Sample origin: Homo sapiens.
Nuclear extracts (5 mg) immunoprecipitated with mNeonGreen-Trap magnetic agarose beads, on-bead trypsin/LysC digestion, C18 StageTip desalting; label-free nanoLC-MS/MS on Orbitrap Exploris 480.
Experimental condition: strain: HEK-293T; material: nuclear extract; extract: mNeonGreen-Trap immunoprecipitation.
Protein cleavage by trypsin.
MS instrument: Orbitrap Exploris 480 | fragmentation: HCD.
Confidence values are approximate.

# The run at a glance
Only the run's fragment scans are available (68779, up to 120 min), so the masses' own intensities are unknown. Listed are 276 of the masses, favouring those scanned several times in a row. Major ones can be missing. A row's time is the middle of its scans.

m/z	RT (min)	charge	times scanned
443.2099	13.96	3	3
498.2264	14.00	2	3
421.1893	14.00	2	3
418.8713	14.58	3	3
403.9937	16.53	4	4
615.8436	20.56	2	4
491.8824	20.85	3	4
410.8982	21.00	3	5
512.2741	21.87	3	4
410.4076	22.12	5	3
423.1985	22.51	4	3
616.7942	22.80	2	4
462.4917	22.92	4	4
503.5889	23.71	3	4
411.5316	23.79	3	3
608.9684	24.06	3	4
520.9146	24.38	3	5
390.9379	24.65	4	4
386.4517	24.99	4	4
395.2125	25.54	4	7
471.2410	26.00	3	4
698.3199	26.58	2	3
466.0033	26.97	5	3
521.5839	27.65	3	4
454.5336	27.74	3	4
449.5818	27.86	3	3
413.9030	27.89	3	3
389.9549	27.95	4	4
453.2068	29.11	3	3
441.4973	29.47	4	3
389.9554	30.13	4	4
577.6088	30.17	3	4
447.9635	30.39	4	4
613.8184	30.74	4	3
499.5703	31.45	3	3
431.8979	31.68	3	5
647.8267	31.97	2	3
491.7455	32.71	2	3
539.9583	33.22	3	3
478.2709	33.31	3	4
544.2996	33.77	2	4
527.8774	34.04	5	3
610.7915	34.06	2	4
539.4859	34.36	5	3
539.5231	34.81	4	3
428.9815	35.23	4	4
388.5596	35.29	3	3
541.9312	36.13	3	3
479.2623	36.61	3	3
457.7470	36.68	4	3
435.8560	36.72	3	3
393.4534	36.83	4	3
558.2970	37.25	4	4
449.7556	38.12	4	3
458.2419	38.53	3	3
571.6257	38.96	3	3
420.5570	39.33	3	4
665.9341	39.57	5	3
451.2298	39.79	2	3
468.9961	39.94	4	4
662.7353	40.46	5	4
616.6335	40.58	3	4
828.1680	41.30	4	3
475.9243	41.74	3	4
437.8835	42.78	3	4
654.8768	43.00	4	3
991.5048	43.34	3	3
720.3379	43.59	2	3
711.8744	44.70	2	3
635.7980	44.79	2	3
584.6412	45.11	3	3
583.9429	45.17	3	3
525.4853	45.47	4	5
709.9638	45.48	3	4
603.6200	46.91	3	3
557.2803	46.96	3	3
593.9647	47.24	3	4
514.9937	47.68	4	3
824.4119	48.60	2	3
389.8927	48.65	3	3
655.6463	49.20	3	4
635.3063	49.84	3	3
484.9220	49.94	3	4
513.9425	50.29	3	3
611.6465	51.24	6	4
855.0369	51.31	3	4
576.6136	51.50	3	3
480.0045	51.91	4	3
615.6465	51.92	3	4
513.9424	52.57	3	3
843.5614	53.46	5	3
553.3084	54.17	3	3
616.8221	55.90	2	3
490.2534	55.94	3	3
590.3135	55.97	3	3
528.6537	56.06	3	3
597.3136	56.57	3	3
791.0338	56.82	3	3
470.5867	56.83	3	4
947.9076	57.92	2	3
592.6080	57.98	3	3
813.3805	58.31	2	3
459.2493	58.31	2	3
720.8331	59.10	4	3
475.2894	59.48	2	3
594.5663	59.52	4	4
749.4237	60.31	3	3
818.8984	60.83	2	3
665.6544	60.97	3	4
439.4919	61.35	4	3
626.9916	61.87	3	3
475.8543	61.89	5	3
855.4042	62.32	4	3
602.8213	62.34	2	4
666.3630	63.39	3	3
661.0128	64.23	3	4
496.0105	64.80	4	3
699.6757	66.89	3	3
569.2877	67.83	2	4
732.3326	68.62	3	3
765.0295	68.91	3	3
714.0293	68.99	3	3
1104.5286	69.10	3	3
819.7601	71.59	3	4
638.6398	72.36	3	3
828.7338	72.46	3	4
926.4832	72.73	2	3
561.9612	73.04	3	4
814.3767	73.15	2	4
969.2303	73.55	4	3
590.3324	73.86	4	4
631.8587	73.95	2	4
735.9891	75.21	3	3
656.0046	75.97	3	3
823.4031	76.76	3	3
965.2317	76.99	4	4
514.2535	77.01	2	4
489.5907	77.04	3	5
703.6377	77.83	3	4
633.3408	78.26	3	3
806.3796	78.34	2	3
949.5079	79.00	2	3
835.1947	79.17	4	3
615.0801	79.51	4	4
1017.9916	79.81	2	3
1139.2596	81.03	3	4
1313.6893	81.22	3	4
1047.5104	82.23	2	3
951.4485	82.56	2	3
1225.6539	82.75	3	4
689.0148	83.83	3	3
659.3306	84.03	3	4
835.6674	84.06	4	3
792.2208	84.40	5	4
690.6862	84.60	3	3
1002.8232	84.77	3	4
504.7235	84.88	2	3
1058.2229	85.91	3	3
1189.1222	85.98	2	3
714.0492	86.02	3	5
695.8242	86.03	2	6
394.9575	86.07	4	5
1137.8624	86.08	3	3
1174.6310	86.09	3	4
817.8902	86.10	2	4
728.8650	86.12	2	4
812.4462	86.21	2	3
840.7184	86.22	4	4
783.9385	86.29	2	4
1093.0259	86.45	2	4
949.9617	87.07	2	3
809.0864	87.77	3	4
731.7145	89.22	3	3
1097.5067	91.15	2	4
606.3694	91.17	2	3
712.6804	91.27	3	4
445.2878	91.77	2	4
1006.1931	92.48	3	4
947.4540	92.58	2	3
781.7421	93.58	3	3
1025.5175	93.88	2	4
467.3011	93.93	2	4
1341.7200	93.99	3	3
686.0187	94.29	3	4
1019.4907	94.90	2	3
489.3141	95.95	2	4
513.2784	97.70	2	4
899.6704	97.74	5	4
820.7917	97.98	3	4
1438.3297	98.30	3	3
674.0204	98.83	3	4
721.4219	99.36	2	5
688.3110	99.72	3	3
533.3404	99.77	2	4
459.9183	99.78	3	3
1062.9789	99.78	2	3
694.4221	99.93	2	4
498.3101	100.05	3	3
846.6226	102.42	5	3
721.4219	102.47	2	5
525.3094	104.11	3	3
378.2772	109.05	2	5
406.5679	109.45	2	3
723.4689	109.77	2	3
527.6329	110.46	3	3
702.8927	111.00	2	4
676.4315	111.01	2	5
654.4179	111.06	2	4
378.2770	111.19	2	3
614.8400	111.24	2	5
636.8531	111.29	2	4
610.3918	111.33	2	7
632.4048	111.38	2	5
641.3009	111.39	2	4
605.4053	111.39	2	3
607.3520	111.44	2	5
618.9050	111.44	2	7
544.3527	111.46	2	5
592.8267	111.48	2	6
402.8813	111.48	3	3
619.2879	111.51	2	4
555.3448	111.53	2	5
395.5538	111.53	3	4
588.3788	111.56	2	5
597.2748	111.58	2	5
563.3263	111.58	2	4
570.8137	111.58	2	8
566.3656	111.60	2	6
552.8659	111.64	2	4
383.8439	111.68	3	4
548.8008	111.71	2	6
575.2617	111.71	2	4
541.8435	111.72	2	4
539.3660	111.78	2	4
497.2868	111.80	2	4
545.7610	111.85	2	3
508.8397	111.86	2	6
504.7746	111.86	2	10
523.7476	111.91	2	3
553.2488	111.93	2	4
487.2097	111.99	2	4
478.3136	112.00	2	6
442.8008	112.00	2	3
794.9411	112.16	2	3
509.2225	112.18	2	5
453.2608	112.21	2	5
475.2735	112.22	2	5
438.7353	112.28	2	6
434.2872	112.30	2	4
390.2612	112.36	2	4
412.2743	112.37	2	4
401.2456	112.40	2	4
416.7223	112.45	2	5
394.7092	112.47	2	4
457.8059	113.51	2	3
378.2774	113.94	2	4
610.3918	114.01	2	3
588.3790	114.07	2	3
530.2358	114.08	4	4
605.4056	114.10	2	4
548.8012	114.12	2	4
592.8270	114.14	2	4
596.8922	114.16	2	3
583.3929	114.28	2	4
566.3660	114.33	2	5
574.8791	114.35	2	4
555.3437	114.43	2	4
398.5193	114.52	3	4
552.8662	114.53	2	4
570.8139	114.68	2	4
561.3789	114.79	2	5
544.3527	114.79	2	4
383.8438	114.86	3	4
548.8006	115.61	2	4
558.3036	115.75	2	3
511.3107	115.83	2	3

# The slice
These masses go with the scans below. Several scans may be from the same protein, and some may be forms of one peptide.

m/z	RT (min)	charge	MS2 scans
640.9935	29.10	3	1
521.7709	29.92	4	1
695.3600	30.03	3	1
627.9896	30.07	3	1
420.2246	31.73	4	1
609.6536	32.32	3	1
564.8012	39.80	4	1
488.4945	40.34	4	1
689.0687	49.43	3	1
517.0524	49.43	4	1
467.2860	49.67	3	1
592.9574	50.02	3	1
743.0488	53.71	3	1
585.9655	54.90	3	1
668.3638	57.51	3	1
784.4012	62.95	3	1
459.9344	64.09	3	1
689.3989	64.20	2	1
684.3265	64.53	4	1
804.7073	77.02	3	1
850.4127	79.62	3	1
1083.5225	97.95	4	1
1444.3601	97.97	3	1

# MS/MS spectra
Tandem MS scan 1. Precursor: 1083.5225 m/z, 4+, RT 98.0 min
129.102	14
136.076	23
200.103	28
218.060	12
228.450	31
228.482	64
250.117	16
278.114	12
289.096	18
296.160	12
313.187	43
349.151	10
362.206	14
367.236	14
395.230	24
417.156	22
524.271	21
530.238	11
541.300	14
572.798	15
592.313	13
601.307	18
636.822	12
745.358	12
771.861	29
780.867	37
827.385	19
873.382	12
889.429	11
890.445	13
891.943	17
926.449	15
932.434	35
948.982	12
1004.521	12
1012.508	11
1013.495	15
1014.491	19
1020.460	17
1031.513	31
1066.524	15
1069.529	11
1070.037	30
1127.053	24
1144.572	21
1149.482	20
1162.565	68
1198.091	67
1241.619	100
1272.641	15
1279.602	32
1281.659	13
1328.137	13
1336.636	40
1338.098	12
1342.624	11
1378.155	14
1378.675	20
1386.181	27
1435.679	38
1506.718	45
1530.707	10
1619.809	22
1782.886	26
Peptide call: QALVEFEDVLGACNAVNYAADNQIYIAGHPAFVNYSTSQK (secure, 99%)
Protein: Heterogeneous nuclear ribonucleoprotein L (HNRNPL, P14866)
Labelled peaks: y1-18 (129.102), imm(Y) (136.076), b2 (200.103), int CN (218.060), int NY-28 (250.117), int NY (278.114), int ACN (289.096), b3-17 (296.160), b3 (313.187), int NYA (349.151), y3 (362.206), b4-17 (395.230), b5-17 (524.271), b5 (541.300), y14-17^2 (745.358), y7 (827.385), y16^2 (891.943), y8 (926.449), b8 (932.434), y18^2 (1012.508), b9-18 (1013.495), b9-17 (1014.491), b9 (1031.513), y19^2 (1069.529), y20^2 (1127.053), b10 (1144.572), y21^2 (1162.565), y22^2 (1198.091), y11 (1241.619), b12 (1272.641), y23^2 (1279.602), y24-17^2 (1328.137), y24^2 (1336.636), y12 (1378.675), y25^2 (1386.181), y13 (1435.679), y14 (1506.718), y15 (1619.809), y16 (1782.886)

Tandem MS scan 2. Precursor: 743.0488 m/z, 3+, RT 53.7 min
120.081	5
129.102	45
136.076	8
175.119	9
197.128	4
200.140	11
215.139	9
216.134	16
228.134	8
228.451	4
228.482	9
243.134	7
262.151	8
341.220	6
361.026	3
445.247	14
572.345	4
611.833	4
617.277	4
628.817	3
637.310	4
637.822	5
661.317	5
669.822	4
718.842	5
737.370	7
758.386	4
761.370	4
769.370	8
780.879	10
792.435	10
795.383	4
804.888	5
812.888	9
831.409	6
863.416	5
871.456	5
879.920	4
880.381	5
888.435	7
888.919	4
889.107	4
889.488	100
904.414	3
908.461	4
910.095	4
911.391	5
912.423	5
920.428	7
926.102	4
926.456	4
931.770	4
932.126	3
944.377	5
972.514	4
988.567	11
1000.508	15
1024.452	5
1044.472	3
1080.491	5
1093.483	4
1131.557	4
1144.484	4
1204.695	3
Peptide call: KM[Oxidation]ANSS[Phospho]PVLSKVPGYGLQVR (uncertain, 50%) / KM[Oxidation]ANSSPVLS[Phospho]KVPGYGLQVR (outside chance, 20%) / KM[Oxidation]ANS[Phospho]SPVLSKVPGYGLQVR (outside chance, 15%) / something unlisted (outside chance, 15%)
Protein: Pre-mRNA-splicing factor CWC25 homolog (CWC25, Q9NXE8)
Labelled peaks (first sequence): imm(Y) (136.076), y1 (175.119), int LQV (341.220), y8^2 (445.247), y5 (572.345), b12-17^2 (661.317), b12^2 (669.822), p-17^3 (737.370), y7 (792.435), y8 (889.488), b9 (1024.452), b10-18 (1093.483)

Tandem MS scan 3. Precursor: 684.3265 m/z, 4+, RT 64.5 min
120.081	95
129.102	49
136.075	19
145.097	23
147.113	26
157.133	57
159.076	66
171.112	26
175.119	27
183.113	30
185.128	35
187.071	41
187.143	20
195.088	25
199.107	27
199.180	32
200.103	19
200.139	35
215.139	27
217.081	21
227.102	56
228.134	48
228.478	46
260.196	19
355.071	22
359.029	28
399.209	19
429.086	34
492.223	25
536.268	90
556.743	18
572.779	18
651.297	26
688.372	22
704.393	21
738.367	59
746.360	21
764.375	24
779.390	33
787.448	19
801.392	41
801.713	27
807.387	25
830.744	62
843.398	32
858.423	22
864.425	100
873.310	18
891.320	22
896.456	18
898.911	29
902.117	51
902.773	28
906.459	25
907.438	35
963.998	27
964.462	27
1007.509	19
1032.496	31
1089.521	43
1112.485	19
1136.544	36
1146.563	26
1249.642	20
Peptide call: GHKLTDSEDEFPEITEEMEKEIK (probable, 90%)
Protein: Sentrin-specific protease 1 (SENP1, Q9P0U3)
Labelled peaks: imm(F) (120.081), y1-18 (129.102), y1 (147.113), b2 (195.088), y2 (260.196), b9^2 (492.223), b10^2 (556.743), y12^2 (738.367), y7 (906.459), b10 (1112.485), y9 (1136.544), y10 (1249.642)

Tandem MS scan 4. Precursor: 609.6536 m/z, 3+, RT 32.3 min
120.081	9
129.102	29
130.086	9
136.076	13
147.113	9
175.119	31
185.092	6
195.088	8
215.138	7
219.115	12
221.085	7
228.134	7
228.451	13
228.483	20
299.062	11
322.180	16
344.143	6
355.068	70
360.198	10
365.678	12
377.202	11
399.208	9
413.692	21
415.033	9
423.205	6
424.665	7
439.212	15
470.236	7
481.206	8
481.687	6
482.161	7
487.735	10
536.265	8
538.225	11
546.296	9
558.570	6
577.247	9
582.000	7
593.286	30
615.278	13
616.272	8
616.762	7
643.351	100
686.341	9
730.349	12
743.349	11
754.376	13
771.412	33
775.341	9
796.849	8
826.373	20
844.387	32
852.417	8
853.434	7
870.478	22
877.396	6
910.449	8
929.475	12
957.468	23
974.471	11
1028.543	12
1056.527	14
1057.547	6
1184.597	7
Peptide call: NSRAEGQTLVQPSVANR (secure, 99%)
Protein: Plakophilin-4 (PKP4, Q99569)
Labelled peaks: y1 (175.119), int PS (185.092), int TL (215.138), int VQ (228.134), y6^2 (322.180), y3 (360.198), y7-18^2 (377.202), b8-18^2 (413.692), b9-18^2 (470.236), y5 (546.296), b6 (615.278), y6 (643.351), b7 (743.349), y7-17 (754.376), y7 (771.412), b8-18 (826.373), b8 (844.387), y8 (870.478), a9 (929.475), b9 (957.468), a10 (1028.543), b10 (1056.527), b11 (1184.597)

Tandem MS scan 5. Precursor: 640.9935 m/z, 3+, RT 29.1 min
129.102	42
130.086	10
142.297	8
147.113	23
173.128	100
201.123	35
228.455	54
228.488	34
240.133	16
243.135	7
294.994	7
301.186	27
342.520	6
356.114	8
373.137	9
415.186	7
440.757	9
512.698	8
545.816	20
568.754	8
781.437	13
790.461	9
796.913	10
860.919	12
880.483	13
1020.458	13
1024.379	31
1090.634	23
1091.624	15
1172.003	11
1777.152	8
Peptide call: SLEEDQEPIVSHQKPGK (probable, 90%)
Protein: Elongin-A (ELOA, Q14241)
Labelled peaks: y1-18 (129.102), y1-17 (130.086), y1 (147.113), a2 (173.128), b2 (201.123), int LE (243.135), y3 (301.186), int EDQ (373.137), y8^2 (440.757), y10^2 (545.816), y7 (781.437), y15^2 (860.919), y8 (880.483), y10 (1090.634)

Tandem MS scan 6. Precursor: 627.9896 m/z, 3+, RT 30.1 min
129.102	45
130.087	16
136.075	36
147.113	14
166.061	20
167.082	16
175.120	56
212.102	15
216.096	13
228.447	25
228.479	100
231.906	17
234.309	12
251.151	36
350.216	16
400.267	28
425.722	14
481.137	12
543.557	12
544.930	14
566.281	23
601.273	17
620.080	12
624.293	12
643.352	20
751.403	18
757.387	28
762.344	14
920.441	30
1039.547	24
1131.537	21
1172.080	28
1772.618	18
Peptide call: IHVSTVNPNYNGGEPKR (secure, 99%)
Protein: Homeobox protein Hox-C4 (HOXC4, P09017)
Labelled peaks: imm(Y) (136.075), y1 (175.120), b2 (251.151), b3 (350.216), y3 (400.267), y10^2 (566.281), y6 (643.352), b7 (751.403), y7 (757.387), y8 (920.441), y10 (1131.537)

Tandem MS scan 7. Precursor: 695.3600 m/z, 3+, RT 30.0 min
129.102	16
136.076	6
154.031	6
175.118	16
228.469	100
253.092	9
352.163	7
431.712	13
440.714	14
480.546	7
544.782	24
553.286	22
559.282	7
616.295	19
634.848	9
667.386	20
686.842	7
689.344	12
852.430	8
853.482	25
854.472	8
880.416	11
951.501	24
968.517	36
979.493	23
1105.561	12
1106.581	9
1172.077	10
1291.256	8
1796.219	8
Peptide call: LQEREHSVHDSVELHLR (probable, 90%)
Protein: Sentrin-specific protease 1 (SENP1, Q9P0U3)
Labelled peaks: y1 (175.118), int HD (253.092), b7-18^2 (431.712), b7^2 (440.714), y9-17^2 (544.782), y9^2 (553.286), b10^2 (616.295), y5 (667.386), p-18^3 (689.344), a7 (852.430), y7 (853.482), b7 (880.416), y8-17 (951.501), y8 (968.517), b8 (979.493), y9 (1105.561)

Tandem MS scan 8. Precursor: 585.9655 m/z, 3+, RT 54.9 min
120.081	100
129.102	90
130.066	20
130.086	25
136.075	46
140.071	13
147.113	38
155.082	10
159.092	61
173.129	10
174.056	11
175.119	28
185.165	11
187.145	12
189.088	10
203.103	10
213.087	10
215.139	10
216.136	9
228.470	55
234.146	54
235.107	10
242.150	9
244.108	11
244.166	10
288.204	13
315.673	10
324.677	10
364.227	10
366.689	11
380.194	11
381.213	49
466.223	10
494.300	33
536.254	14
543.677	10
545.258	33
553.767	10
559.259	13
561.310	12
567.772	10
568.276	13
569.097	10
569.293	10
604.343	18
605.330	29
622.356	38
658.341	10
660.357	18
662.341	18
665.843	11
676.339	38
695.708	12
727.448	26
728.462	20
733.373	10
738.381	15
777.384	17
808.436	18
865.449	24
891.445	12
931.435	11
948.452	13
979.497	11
Peptide call: RKEFDTNGWQLFSK (secure, 99%)
Protein: Sentrin-specific protease 1 (SENP1, Q9P0U3)
Labelled peaks: imm(F) (120.081), y1-18 (129.102), y1-17 (130.086), y1 (147.113), imm(W) (159.092), y2-18 (216.136), y2 (234.146), int FS (235.107), int QL (242.150), int GW (244.108), b6-18^2 (380.194), y3 (381.213), b8-17^2 (466.223), y4 (494.300), b9-17^2 (559.259), b4 (561.310), b9^2 (567.772), b9^2 iso1 (568.276), y5-18 (604.343), y5-17 (605.330), y5 (622.356), b5-18 (658.341), b5 (676.339), b6 (777.384), y6 (808.436), y7 (865.449), b7 (891.445), b8-17 (931.435), b8 (948.452), y8 (979.497)

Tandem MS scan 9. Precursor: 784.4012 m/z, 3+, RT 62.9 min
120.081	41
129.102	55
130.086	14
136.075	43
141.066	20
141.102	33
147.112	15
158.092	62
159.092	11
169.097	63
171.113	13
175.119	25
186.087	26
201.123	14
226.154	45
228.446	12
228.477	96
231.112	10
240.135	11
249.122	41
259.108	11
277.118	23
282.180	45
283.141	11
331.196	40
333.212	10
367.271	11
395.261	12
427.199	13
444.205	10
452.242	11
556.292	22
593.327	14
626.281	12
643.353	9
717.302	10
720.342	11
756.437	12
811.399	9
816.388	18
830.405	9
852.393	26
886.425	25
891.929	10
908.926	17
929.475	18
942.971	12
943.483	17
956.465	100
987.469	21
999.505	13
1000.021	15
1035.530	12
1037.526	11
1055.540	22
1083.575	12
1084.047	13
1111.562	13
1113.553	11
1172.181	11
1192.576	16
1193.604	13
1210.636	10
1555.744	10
Peptide call: NAPALISEYSLHVPSDQPTPKS (probable, 90%)
Protein: Inositol 1,4,5-trisphosphate receptor-interacting protein (ITPRIP, Q8IWB1)
Labelled peaks: imm(Y) (136.075), a2 (158.092), b2 (186.087), int APA (240.135), int PAL (282.180), b3 (283.141), y3 (331.196), int PALI (395.261), y16^2 (886.425), y17^2 (942.971), y9 (956.465), y18^2 (999.505), y10-18 (1037.526), y10 (1055.540), y20^2 (1083.575), y11 (1192.576), y14 (1555.744)

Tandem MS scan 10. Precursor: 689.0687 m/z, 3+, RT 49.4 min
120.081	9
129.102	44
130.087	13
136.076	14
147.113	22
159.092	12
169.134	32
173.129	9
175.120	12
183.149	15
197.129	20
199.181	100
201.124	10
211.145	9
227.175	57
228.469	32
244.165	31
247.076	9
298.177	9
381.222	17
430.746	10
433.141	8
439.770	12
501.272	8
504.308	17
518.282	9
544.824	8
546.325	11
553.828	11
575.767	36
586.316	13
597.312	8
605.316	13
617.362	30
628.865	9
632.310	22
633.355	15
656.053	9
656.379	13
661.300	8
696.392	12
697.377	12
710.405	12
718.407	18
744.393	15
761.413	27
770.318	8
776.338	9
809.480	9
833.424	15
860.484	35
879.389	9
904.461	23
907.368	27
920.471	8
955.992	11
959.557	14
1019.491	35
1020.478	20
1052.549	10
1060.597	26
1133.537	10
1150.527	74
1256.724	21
Peptide call: VPLEKEIPVTVVQETQKK (secure, 99%)
Protein: Sentrin-specific protease 1 (SENP1, Q9P0U3)
Labelled peaks: y1-18 (129.102), y1-17 (130.087), y1 (147.113), a2 (169.134), b2 (197.129), int PVT (298.177), y7^2 (430.746), y4 (504.308), b10-18^2 (544.824), b10^2 (553.828), y11^2 (628.865), y5 (633.355), b6 (696.392), int PLEKEI (710.405), y6-17 (744.393), y6 (761.413), b7 (809.480), y7 (860.484), y8 (959.557), y9 (1060.597), y11 (1256.724)

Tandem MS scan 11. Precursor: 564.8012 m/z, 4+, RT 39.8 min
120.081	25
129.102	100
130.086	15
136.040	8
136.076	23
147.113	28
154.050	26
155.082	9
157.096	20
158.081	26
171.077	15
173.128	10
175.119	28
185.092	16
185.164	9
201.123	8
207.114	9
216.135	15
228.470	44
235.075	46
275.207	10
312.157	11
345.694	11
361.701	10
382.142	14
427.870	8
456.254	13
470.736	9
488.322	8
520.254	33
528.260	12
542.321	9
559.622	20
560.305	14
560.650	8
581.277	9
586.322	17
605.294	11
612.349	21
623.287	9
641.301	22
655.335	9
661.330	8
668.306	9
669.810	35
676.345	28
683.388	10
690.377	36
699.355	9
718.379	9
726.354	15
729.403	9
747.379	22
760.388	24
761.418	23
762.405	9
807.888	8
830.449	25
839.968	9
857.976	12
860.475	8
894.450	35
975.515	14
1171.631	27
Peptide call: SPSNGVGSLASKPVDVASDNVKK (secure, 99%)
Protein: Trimeric intracellular cation channel type B (TMEM38B, Q9NVV0)
Labelled peaks: y1-18 (129.102), y1-17 (130.086), y1 (147.113), a2 (157.096), b2 (185.092), y2 (275.207), int PVD (312.157), y6^2 (345.694), y4 (488.322), p-18^4 (560.305), b7-18 (581.277), y11^2 (586.322), b8-18 (668.306), y6 (690.377), y14^2 (729.403), y7 (761.418), y17^2 (857.976), y8 (860.475), y9 (975.515), y11 (1171.631)

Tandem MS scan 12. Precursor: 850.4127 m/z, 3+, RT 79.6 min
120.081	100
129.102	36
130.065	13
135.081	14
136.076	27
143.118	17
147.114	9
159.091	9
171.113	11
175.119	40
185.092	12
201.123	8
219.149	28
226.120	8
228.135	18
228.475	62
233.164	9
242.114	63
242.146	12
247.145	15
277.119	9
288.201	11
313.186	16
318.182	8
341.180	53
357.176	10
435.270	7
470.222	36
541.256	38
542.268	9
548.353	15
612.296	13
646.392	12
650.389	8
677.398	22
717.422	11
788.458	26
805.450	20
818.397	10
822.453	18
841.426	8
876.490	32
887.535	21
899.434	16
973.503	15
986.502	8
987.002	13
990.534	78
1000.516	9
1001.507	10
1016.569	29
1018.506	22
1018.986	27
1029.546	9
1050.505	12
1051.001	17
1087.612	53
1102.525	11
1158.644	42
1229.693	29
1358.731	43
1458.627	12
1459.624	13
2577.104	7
Peptide call: VFETEHGVCQLCNVNAQELFLR (probable, 90%)
Protein: DNA annealing helicase and endonuclease ZRANB3 (ZRANB3, Q5FWF4)
Labelled peaks: imm(F) (120.081), y1 (175.119), a2 (219.149), b2 (247.145), y2 (288.201), y3 (435.270), y4 (548.353), y5 (677.398), y6 (805.450), y7 (876.490), b8 (899.434), y8-17 (973.503), y8 (990.534)

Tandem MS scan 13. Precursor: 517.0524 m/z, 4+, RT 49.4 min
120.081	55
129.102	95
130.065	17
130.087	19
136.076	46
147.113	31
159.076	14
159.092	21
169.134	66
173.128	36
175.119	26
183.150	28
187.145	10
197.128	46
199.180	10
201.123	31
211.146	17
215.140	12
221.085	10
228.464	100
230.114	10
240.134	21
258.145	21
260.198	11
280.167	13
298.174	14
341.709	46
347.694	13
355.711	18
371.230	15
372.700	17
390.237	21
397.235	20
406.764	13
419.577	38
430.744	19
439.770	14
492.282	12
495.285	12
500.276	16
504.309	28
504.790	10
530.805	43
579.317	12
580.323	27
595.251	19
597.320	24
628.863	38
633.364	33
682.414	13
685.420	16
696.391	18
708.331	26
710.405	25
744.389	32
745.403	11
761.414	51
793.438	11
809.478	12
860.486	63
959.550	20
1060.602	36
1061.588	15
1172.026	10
Same neutral mass as scan 10, at another charge and at about the same time. Shared peaks include scan 10's y4, y5, y6, y7, y7^2, y8, y9 and y11^2.
Peptide call: VPLEKEIPVTVVQETQKK (secure, 99%)
Protein: Sentrin-specific protease 1 (SENP1, Q9P0U3)
Labelled peaks: y1-18 (129.102), y1-17 (130.087), y1 (147.113), a2 (169.134), b2 (197.128), int PVT-18 (280.167), int PVT (298.174), int LEK (371.230), y6-17^2 (372.700), y11^3 (419.577), y7^2 (430.744), y17^4 (492.282), y4 (504.309), y9^2 (530.805), int PLEKE (597.320), y11^2 (628.863), y5 (633.364), b6 (696.391), int PLEKEI (710.405), y6-17 (744.389), y6 (761.414), b7 (809.478), y7 (860.486), y8 (959.550), y9 (1060.602)

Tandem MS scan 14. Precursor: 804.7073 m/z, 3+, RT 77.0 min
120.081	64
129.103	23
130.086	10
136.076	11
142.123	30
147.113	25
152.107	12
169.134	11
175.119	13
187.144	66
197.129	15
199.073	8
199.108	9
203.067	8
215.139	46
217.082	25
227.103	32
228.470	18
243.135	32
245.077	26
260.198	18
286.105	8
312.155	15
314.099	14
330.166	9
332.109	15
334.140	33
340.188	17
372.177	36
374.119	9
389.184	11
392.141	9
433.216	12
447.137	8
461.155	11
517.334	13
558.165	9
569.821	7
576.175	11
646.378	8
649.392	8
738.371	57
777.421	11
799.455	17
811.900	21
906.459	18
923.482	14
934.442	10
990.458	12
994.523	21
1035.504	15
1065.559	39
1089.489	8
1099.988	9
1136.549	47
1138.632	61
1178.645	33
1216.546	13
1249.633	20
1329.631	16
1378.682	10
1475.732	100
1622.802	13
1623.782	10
Against scan 3, this peptide measures about 322.18 Da lighter. Recurring here: that scan's y1, y2, y7, y9, y10 and y12^2.
Peptide call: LTDSEDEFPEITEEMEKEIK (secure, 99%)
Protein: Sentrin-specific protease 1 (SENP1, Q9P0U3)
Labelled peaks: imm(F) (120.081), y1-18 (129.103), y1-17 (130.086), y1 (147.113), a2 (187.144), b2-18 (197.129), int TD-18 (199.073), int PE-28 (199.108), int DS (203.067), b2 (215.139), int TD (217.082), int PE (227.103), int EI (243.135), int ED (245.077), y2 (260.198), b3-18 (312.155), int DSE-18 (314.099), b3 (330.166), int DSE (332.109), int PEI (340.188), int EDE (374.119), int MEK (389.184), int DSED (447.137), int SEDE (461.155), y4 (517.334), y5 (646.378), y12^2 (738.371), y6 (777.421), y13^2 (811.900), y7 (906.459), y8 (1035.504), y9 (1136.549), y10 (1249.633), y11 (1378.682), y12 (1475.732), y13 (1622.802)

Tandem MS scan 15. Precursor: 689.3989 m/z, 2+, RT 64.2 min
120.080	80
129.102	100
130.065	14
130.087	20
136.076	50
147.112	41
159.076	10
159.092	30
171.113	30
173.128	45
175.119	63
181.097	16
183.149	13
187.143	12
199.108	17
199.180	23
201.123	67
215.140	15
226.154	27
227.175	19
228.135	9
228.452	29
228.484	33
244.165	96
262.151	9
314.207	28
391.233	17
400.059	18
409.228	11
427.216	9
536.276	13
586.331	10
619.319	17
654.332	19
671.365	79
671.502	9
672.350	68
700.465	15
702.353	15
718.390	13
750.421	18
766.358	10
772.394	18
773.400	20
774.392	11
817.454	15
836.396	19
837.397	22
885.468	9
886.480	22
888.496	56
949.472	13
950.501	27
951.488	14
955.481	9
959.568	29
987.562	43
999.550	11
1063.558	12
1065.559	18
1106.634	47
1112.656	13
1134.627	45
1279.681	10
Peptide call: ARLYDVVAVFPK (secure, 99%)
Protein: Ribonuclease P protein subunit p30 (RPP30, P78346)
Labelled peaks: imm(F) (120.080), y1-18 (129.102), y1-17 (130.087), imm(Y) (136.076), y1 (147.112), y2-18 (226.154), y2 (244.165), y3 (391.233), b7^2 (409.228), b5 (619.319), b6 (718.390), b7 (817.454), b8 (888.496), a9 (959.568), b9 (987.562), a10 (1106.634), b10 (1134.627)

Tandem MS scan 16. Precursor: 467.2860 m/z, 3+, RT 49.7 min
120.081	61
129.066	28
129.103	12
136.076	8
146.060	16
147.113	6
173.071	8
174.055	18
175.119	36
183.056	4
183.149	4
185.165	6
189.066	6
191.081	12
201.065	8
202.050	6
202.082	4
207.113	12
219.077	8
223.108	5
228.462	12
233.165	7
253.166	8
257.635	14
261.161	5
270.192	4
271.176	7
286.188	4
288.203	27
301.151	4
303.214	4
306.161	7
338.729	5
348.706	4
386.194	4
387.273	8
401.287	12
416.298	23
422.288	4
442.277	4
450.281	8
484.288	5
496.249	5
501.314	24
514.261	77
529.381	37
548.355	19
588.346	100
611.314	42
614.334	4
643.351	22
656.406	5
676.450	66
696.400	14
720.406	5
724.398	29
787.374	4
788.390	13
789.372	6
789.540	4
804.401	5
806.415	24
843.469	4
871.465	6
Peptide call: IREDPLFIIRK (secure, 99%)
Protein: Pre-mRNA-splicing factor CWC25 homolog (CWC25, Q9NXE8)
Labelled peaks: imm(F) (120.081), y1-18 (129.103), y1 (147.113), int LF-28 (233.165), b2-17 (253.166), b4^2 (257.635), int LF (261.161), b2 (270.192), y2-17 (286.188), y2 (303.214), b5^2 (306.161), y5^2 (338.729), y3 (416.298), b4-18 (496.249), y8^2 (501.314), b4 (514.261), y4 (529.381), b5 (611.314), y5 (676.450), a6 (696.400), b6 (724.398), y6 (789.540), a7 (843.469), b7 (871.465)

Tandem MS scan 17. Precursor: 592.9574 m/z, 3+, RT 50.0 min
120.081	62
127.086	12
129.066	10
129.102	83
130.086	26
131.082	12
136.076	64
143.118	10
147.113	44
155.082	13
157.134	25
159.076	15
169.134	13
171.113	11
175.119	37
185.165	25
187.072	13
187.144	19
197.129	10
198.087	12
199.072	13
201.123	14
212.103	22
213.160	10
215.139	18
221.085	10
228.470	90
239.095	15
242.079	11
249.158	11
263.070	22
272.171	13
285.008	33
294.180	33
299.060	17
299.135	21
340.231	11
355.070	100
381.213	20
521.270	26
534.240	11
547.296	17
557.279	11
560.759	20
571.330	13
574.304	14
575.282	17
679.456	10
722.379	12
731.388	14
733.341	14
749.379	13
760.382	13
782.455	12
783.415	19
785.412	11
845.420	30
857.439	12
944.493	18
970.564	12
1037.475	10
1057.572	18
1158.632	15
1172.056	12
Peptide call: M[Oxidation]DAGEVTLVNHNSVFK (secure, 99%)
Protein: Sentrin-specific protease 1 (SENP1, Q9P0U3)
Labelled peaks: imm(F) (120.081), y1-18 (129.102), y1-17 (130.086), y1 (147.113), y3^2 (197.129), b2-64 (199.072), b2 (263.070), y2 (294.180), y13^2 (722.379), y6 (731.388), b14-18^2 (733.341), y14-17^2 (749.379), y7 (845.420), y8 (944.493), y9 (1057.572), y10 (1158.632)

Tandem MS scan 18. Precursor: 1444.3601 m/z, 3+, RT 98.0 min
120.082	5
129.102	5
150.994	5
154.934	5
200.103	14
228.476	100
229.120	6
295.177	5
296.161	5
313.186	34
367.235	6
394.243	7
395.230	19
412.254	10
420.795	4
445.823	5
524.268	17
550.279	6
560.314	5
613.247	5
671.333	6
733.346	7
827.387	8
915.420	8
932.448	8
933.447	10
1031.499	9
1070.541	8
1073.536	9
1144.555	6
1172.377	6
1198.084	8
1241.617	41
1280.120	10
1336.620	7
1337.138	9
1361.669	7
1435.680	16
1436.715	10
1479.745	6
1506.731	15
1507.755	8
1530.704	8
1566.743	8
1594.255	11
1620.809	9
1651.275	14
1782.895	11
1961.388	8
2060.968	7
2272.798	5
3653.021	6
Same neutral mass as scan 1, at another charge and at about the same time. The peaks in common include that scan's b9, y7, y11, y13, y14, y16, y22^2 and y24^2.
Peptide call: QALVEFEDVLGACNAVNYAADNQIYIAGHPAFVNYSTSQK (probable, 90%)
Protein: Heterogeneous nuclear ribonucleoprotein L (HNRNPL, P14866)
Labelled peaks: imm(F) (120.082), y1-18 (129.102), b2 (200.103), b3-18 (295.177), b3-17 (296.161), b3 (313.186), b4-18 (394.243), b4-17 (395.230), b4 (412.254), b5-17 (524.268), y5 (550.279), b6-17 (671.333), y7 (827.387), b8-17 (915.420), b8 (932.448), b9 (1031.499), y9 (1073.536), y10 (1144.555), y22^2 (1198.084), y11 (1241.617), y24^2 (1336.620), y12-17 (1361.669), y13 (1435.680), y14 (1506.731), b30^2 (1594.255), y16 (1782.895), b20-18 (2060.968)

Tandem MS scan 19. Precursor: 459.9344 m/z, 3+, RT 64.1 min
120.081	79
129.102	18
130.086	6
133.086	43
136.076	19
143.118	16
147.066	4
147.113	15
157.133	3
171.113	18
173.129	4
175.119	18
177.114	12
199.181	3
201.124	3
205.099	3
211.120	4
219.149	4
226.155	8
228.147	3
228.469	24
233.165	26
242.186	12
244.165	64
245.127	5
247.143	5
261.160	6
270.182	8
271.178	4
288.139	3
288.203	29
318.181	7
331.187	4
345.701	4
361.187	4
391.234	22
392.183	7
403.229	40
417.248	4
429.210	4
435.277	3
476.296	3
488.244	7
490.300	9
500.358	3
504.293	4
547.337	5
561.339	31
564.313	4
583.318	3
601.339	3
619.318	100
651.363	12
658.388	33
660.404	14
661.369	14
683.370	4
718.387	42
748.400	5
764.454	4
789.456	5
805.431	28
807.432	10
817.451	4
The same neutral mass as scan 15, at another charge and at about the same time. Shared peaks include scan 15's b5, b6, b7, y1, y2 and y3.
Peptide call: ARLYDVVAVFPK (secure, 99%)
Protein: Ribonuclease P protein subunit p30 (RPP30, P78346)
Labelled peaks: imm(F) (120.081), y1-18 (129.102), y1-17 (130.086), imm(Y) (136.076), int VA-28 (143.118), y1 (147.113), int VA (171.113), b2-17 (211.120), int VF-28 (219.149), y2-18 (226.155), b2 (228.147), y2 (244.165), int FP (245.127), int VF (247.143), int VVA (270.182), int AVF (318.181), y3 (391.234), int LYD (392.183), int VAVF (417.248), a4 (476.296), y4 (490.300), b4 (504.293), y5 (561.339), b5 (619.318), y6 (660.404), b6 (718.387), a7 (789.456), b7 (817.451)

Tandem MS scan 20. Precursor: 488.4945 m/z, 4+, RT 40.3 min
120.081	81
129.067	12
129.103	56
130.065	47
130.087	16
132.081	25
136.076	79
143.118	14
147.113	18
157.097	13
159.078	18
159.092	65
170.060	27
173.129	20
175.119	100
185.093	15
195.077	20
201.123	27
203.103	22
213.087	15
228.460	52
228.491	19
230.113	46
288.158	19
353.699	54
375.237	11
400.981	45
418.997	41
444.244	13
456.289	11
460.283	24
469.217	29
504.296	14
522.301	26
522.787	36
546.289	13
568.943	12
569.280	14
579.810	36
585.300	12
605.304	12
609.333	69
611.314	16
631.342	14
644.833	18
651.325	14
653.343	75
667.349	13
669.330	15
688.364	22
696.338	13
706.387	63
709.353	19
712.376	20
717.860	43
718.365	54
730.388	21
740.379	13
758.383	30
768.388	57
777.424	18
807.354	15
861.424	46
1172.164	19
Peptide call: TQWTEFNGIRDYHKR (secure, 99%)
Protein: Inactive ubiquitin thioesterase OTULINL (OTULINL, Q9NUU6)
Labelled peaks: imm(F) (120.081), imm(Y) (136.076), imm(W) (159.092), y1 (175.119), b2-17 (213.087), b2 (230.113), y8^2 (522.787), y9^2 (579.810), y10-17^2 (644.833), y10^2 (653.343), y11-17^2 (709.353), y11^2 (717.860), y5 (718.365), y12^2 (768.388), y13^2 (861.424)

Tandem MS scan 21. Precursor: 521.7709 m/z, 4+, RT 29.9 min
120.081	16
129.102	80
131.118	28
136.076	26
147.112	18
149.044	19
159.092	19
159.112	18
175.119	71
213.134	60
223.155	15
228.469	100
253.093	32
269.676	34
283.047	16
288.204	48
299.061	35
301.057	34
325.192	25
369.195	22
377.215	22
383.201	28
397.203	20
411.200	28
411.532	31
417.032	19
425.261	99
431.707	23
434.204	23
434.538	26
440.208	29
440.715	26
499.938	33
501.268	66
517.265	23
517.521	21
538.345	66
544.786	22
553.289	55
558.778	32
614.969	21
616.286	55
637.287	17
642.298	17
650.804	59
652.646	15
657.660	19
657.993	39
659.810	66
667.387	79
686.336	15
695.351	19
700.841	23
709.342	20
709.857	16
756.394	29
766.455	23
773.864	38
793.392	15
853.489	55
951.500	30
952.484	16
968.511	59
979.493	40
The same neutral mass as scan 7, in a different charge state and at about the same time. The peaks in common include that scan's b7^2, b8, b10^2, y1, y5, y7, y8 and y9^2.
Peptide call: LQEREHSVHDSVELHLR (secure, 99%)
Protein: Sentrin-specific protease 1 (SENP1, Q9P0U3)
Labelled peaks: y1 (175.119), y3^2 (213.134), int HD (253.093), y4^2 (269.676), y2 (288.204), y5-18^2 (325.192), y9^3 (369.195), b6^2 (397.203), b10^3 (411.200), b10^3 iso1 (411.532), y3 (425.261), b7-18^2 (431.707), b11^3 (440.208), b7^2 (440.715), p-18^4 (517.265), p-18^4 iso1 (517.521), y4 (538.345), y9^2 (553.289), b9^2 (558.778), y15^3 (614.969), b10^2 (616.286), b11-18^2 (650.804), y16^3 (657.660), y16^3 iso1 (657.993), b11^2 (659.810), y5 (667.387), b12^2 (709.342), y6 (766.455), b13^2 (773.864), b6 (793.392), y7 (853.489), a8 (951.500), y8 (968.511), b8 (979.493)

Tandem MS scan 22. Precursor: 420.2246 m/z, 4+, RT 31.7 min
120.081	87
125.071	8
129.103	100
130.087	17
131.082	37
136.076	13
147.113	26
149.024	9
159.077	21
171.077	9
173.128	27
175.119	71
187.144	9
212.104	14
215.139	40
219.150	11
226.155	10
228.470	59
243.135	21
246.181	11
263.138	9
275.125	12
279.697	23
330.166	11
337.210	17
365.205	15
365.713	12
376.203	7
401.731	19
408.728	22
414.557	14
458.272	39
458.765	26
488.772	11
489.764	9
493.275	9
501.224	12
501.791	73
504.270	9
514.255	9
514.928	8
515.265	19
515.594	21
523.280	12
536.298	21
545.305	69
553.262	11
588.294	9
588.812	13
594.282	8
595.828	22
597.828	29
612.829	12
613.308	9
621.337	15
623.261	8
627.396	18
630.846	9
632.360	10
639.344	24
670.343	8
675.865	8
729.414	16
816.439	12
Peptide call: LESASTSSLEDRVKR (secure, 99%)
Protein: Pre-mRNA-splicing factor CWC25 homolog (CWC25, Q9NXE8)
Labelled peaks: y1 (175.119), a2 (215.139), b2 (243.135), y4^2 (279.697), b3 (330.166), y5^2 (337.210), y6^2 (401.731), y7^2 (458.272), y8-17^2 (493.275), y8^2 (501.791), y9-18^2 (536.298), y9^2 (545.305), y10^2 (595.828), y11^2 (639.344)

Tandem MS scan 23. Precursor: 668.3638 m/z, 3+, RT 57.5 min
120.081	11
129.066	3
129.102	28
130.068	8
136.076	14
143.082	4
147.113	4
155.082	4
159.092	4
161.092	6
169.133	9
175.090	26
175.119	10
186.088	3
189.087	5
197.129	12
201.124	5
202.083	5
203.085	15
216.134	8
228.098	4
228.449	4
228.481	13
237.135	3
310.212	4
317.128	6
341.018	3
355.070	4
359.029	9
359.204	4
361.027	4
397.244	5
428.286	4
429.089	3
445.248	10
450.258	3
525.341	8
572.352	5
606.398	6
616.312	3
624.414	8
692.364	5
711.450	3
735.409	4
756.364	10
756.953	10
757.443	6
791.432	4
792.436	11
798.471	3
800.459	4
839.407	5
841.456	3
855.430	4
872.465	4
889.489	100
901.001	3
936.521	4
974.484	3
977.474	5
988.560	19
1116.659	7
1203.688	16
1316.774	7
Peptide call: MANSSPVLSKVPGYGLQVR (secure, 99%)
Protein: Pre-mRNA-splicing factor CWC25 homolog (CWC25, Q9NXE8)
Labelled peaks: imm(Y) (136.076), int PG (155.082), int PV-28 (169.133), a2 (175.090), y1 (175.119), int AN (186.088), int PV (197.129), int LS (201.124), int NS (202.083), b2 (203.085), int SK (216.134), int PVL (310.212), b3 (317.128), int SPVL (397.244), int VLSK (428.286), y8^2 (445.248), int PVLSK (525.341), y5 (572.352), int PGYGLQ (616.312), y6 (735.409), y14^2 (756.953), y7 (792.436), y15^2 (800.459), y8-17 (872.465), y8 (889.489), y17^2 (901.001), y18^2 (936.521), y9 (988.560), y10 (1116.659), y11 (1203.688), y12 (1316.774)

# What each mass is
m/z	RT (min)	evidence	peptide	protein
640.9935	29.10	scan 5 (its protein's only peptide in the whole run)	SLEEDQEPIVSHQKPGK	ELOA (rests on one peptide)
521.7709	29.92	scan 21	LQEREHSVHDSVELHLR	SENP1
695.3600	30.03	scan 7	LQEREHSVHDSVELHLR	SENP1
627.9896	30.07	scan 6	IHVSTVNPNYNGGEPKR	HOXC4
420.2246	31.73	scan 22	LESASTSSLEDRVKR	CWC25
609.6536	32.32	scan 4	NSRAEGQTLVQPSVANR	PKP4
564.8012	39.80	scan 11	SPSNGVGSLASKPVDVASDNVKK	TMEM38B
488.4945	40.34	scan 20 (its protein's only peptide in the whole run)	TQWTEFNGIRDYHKR	OTULINL (rests on one peptide)
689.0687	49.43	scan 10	VPLEKEIPVTVVQETQKK	SENP1
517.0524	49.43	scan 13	VPLEKEIPVTVVQETQKK	SENP1
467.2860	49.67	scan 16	IREDPLFIIRK	CWC25
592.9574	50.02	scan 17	M[Oxidation]DAGEVTLVNHNSVFK	SENP1
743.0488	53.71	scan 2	KM[Oxidation]ANSS[Phospho]PVLSKVPGYGLQVR (site uncertain)	CWC25
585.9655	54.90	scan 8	RKEFDTNGWQLFSK	SENP1
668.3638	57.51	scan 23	MANSSPVLSKVPGYGLQVR	CWC25
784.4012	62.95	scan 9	NAPALISEYSLHVPSDQPTPKS	ITPRIP
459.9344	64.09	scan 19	ARLYDVVAVFPK	RPP30
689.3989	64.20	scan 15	ARLYDVVAVFPK	RPP30
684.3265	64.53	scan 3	GHKLTDSEDEFPEITEEMEKEIK	SENP1
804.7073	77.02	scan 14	LTDSEDEFPEITEEMEKEIK	SENP1
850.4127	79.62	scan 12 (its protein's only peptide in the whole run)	VFETEHGVCQLCNVNAQELFLR	ZRANB3 (rests on one peptide)
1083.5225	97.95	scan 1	QALVEFEDVLGACNAVNYAADNQIYIAGHPAFVNYSTSQK	HNRNPL
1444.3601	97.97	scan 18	QALVEFEDVLGACNAVNYAADNQIYIAGHPAFVNYSTSQK	HNRNPL

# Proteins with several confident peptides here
- Scans 2, 16, 22 and 23: 4 peptides of Pre-mRNA-splicing factor CWC25 homolog (CWC25, Q9NXE8). These scans cover residues 134-144, 213-232 and 392-406 of its 425 residues.
- Scans 3, 7, 8, 10, 13, 14, 17 and 21: 6 peptides of Sentrin-specific protease 1 (SENP1, Q9P0U3). These scans cover residues 10-25, 375-432 and 576-589 of its 644 residues.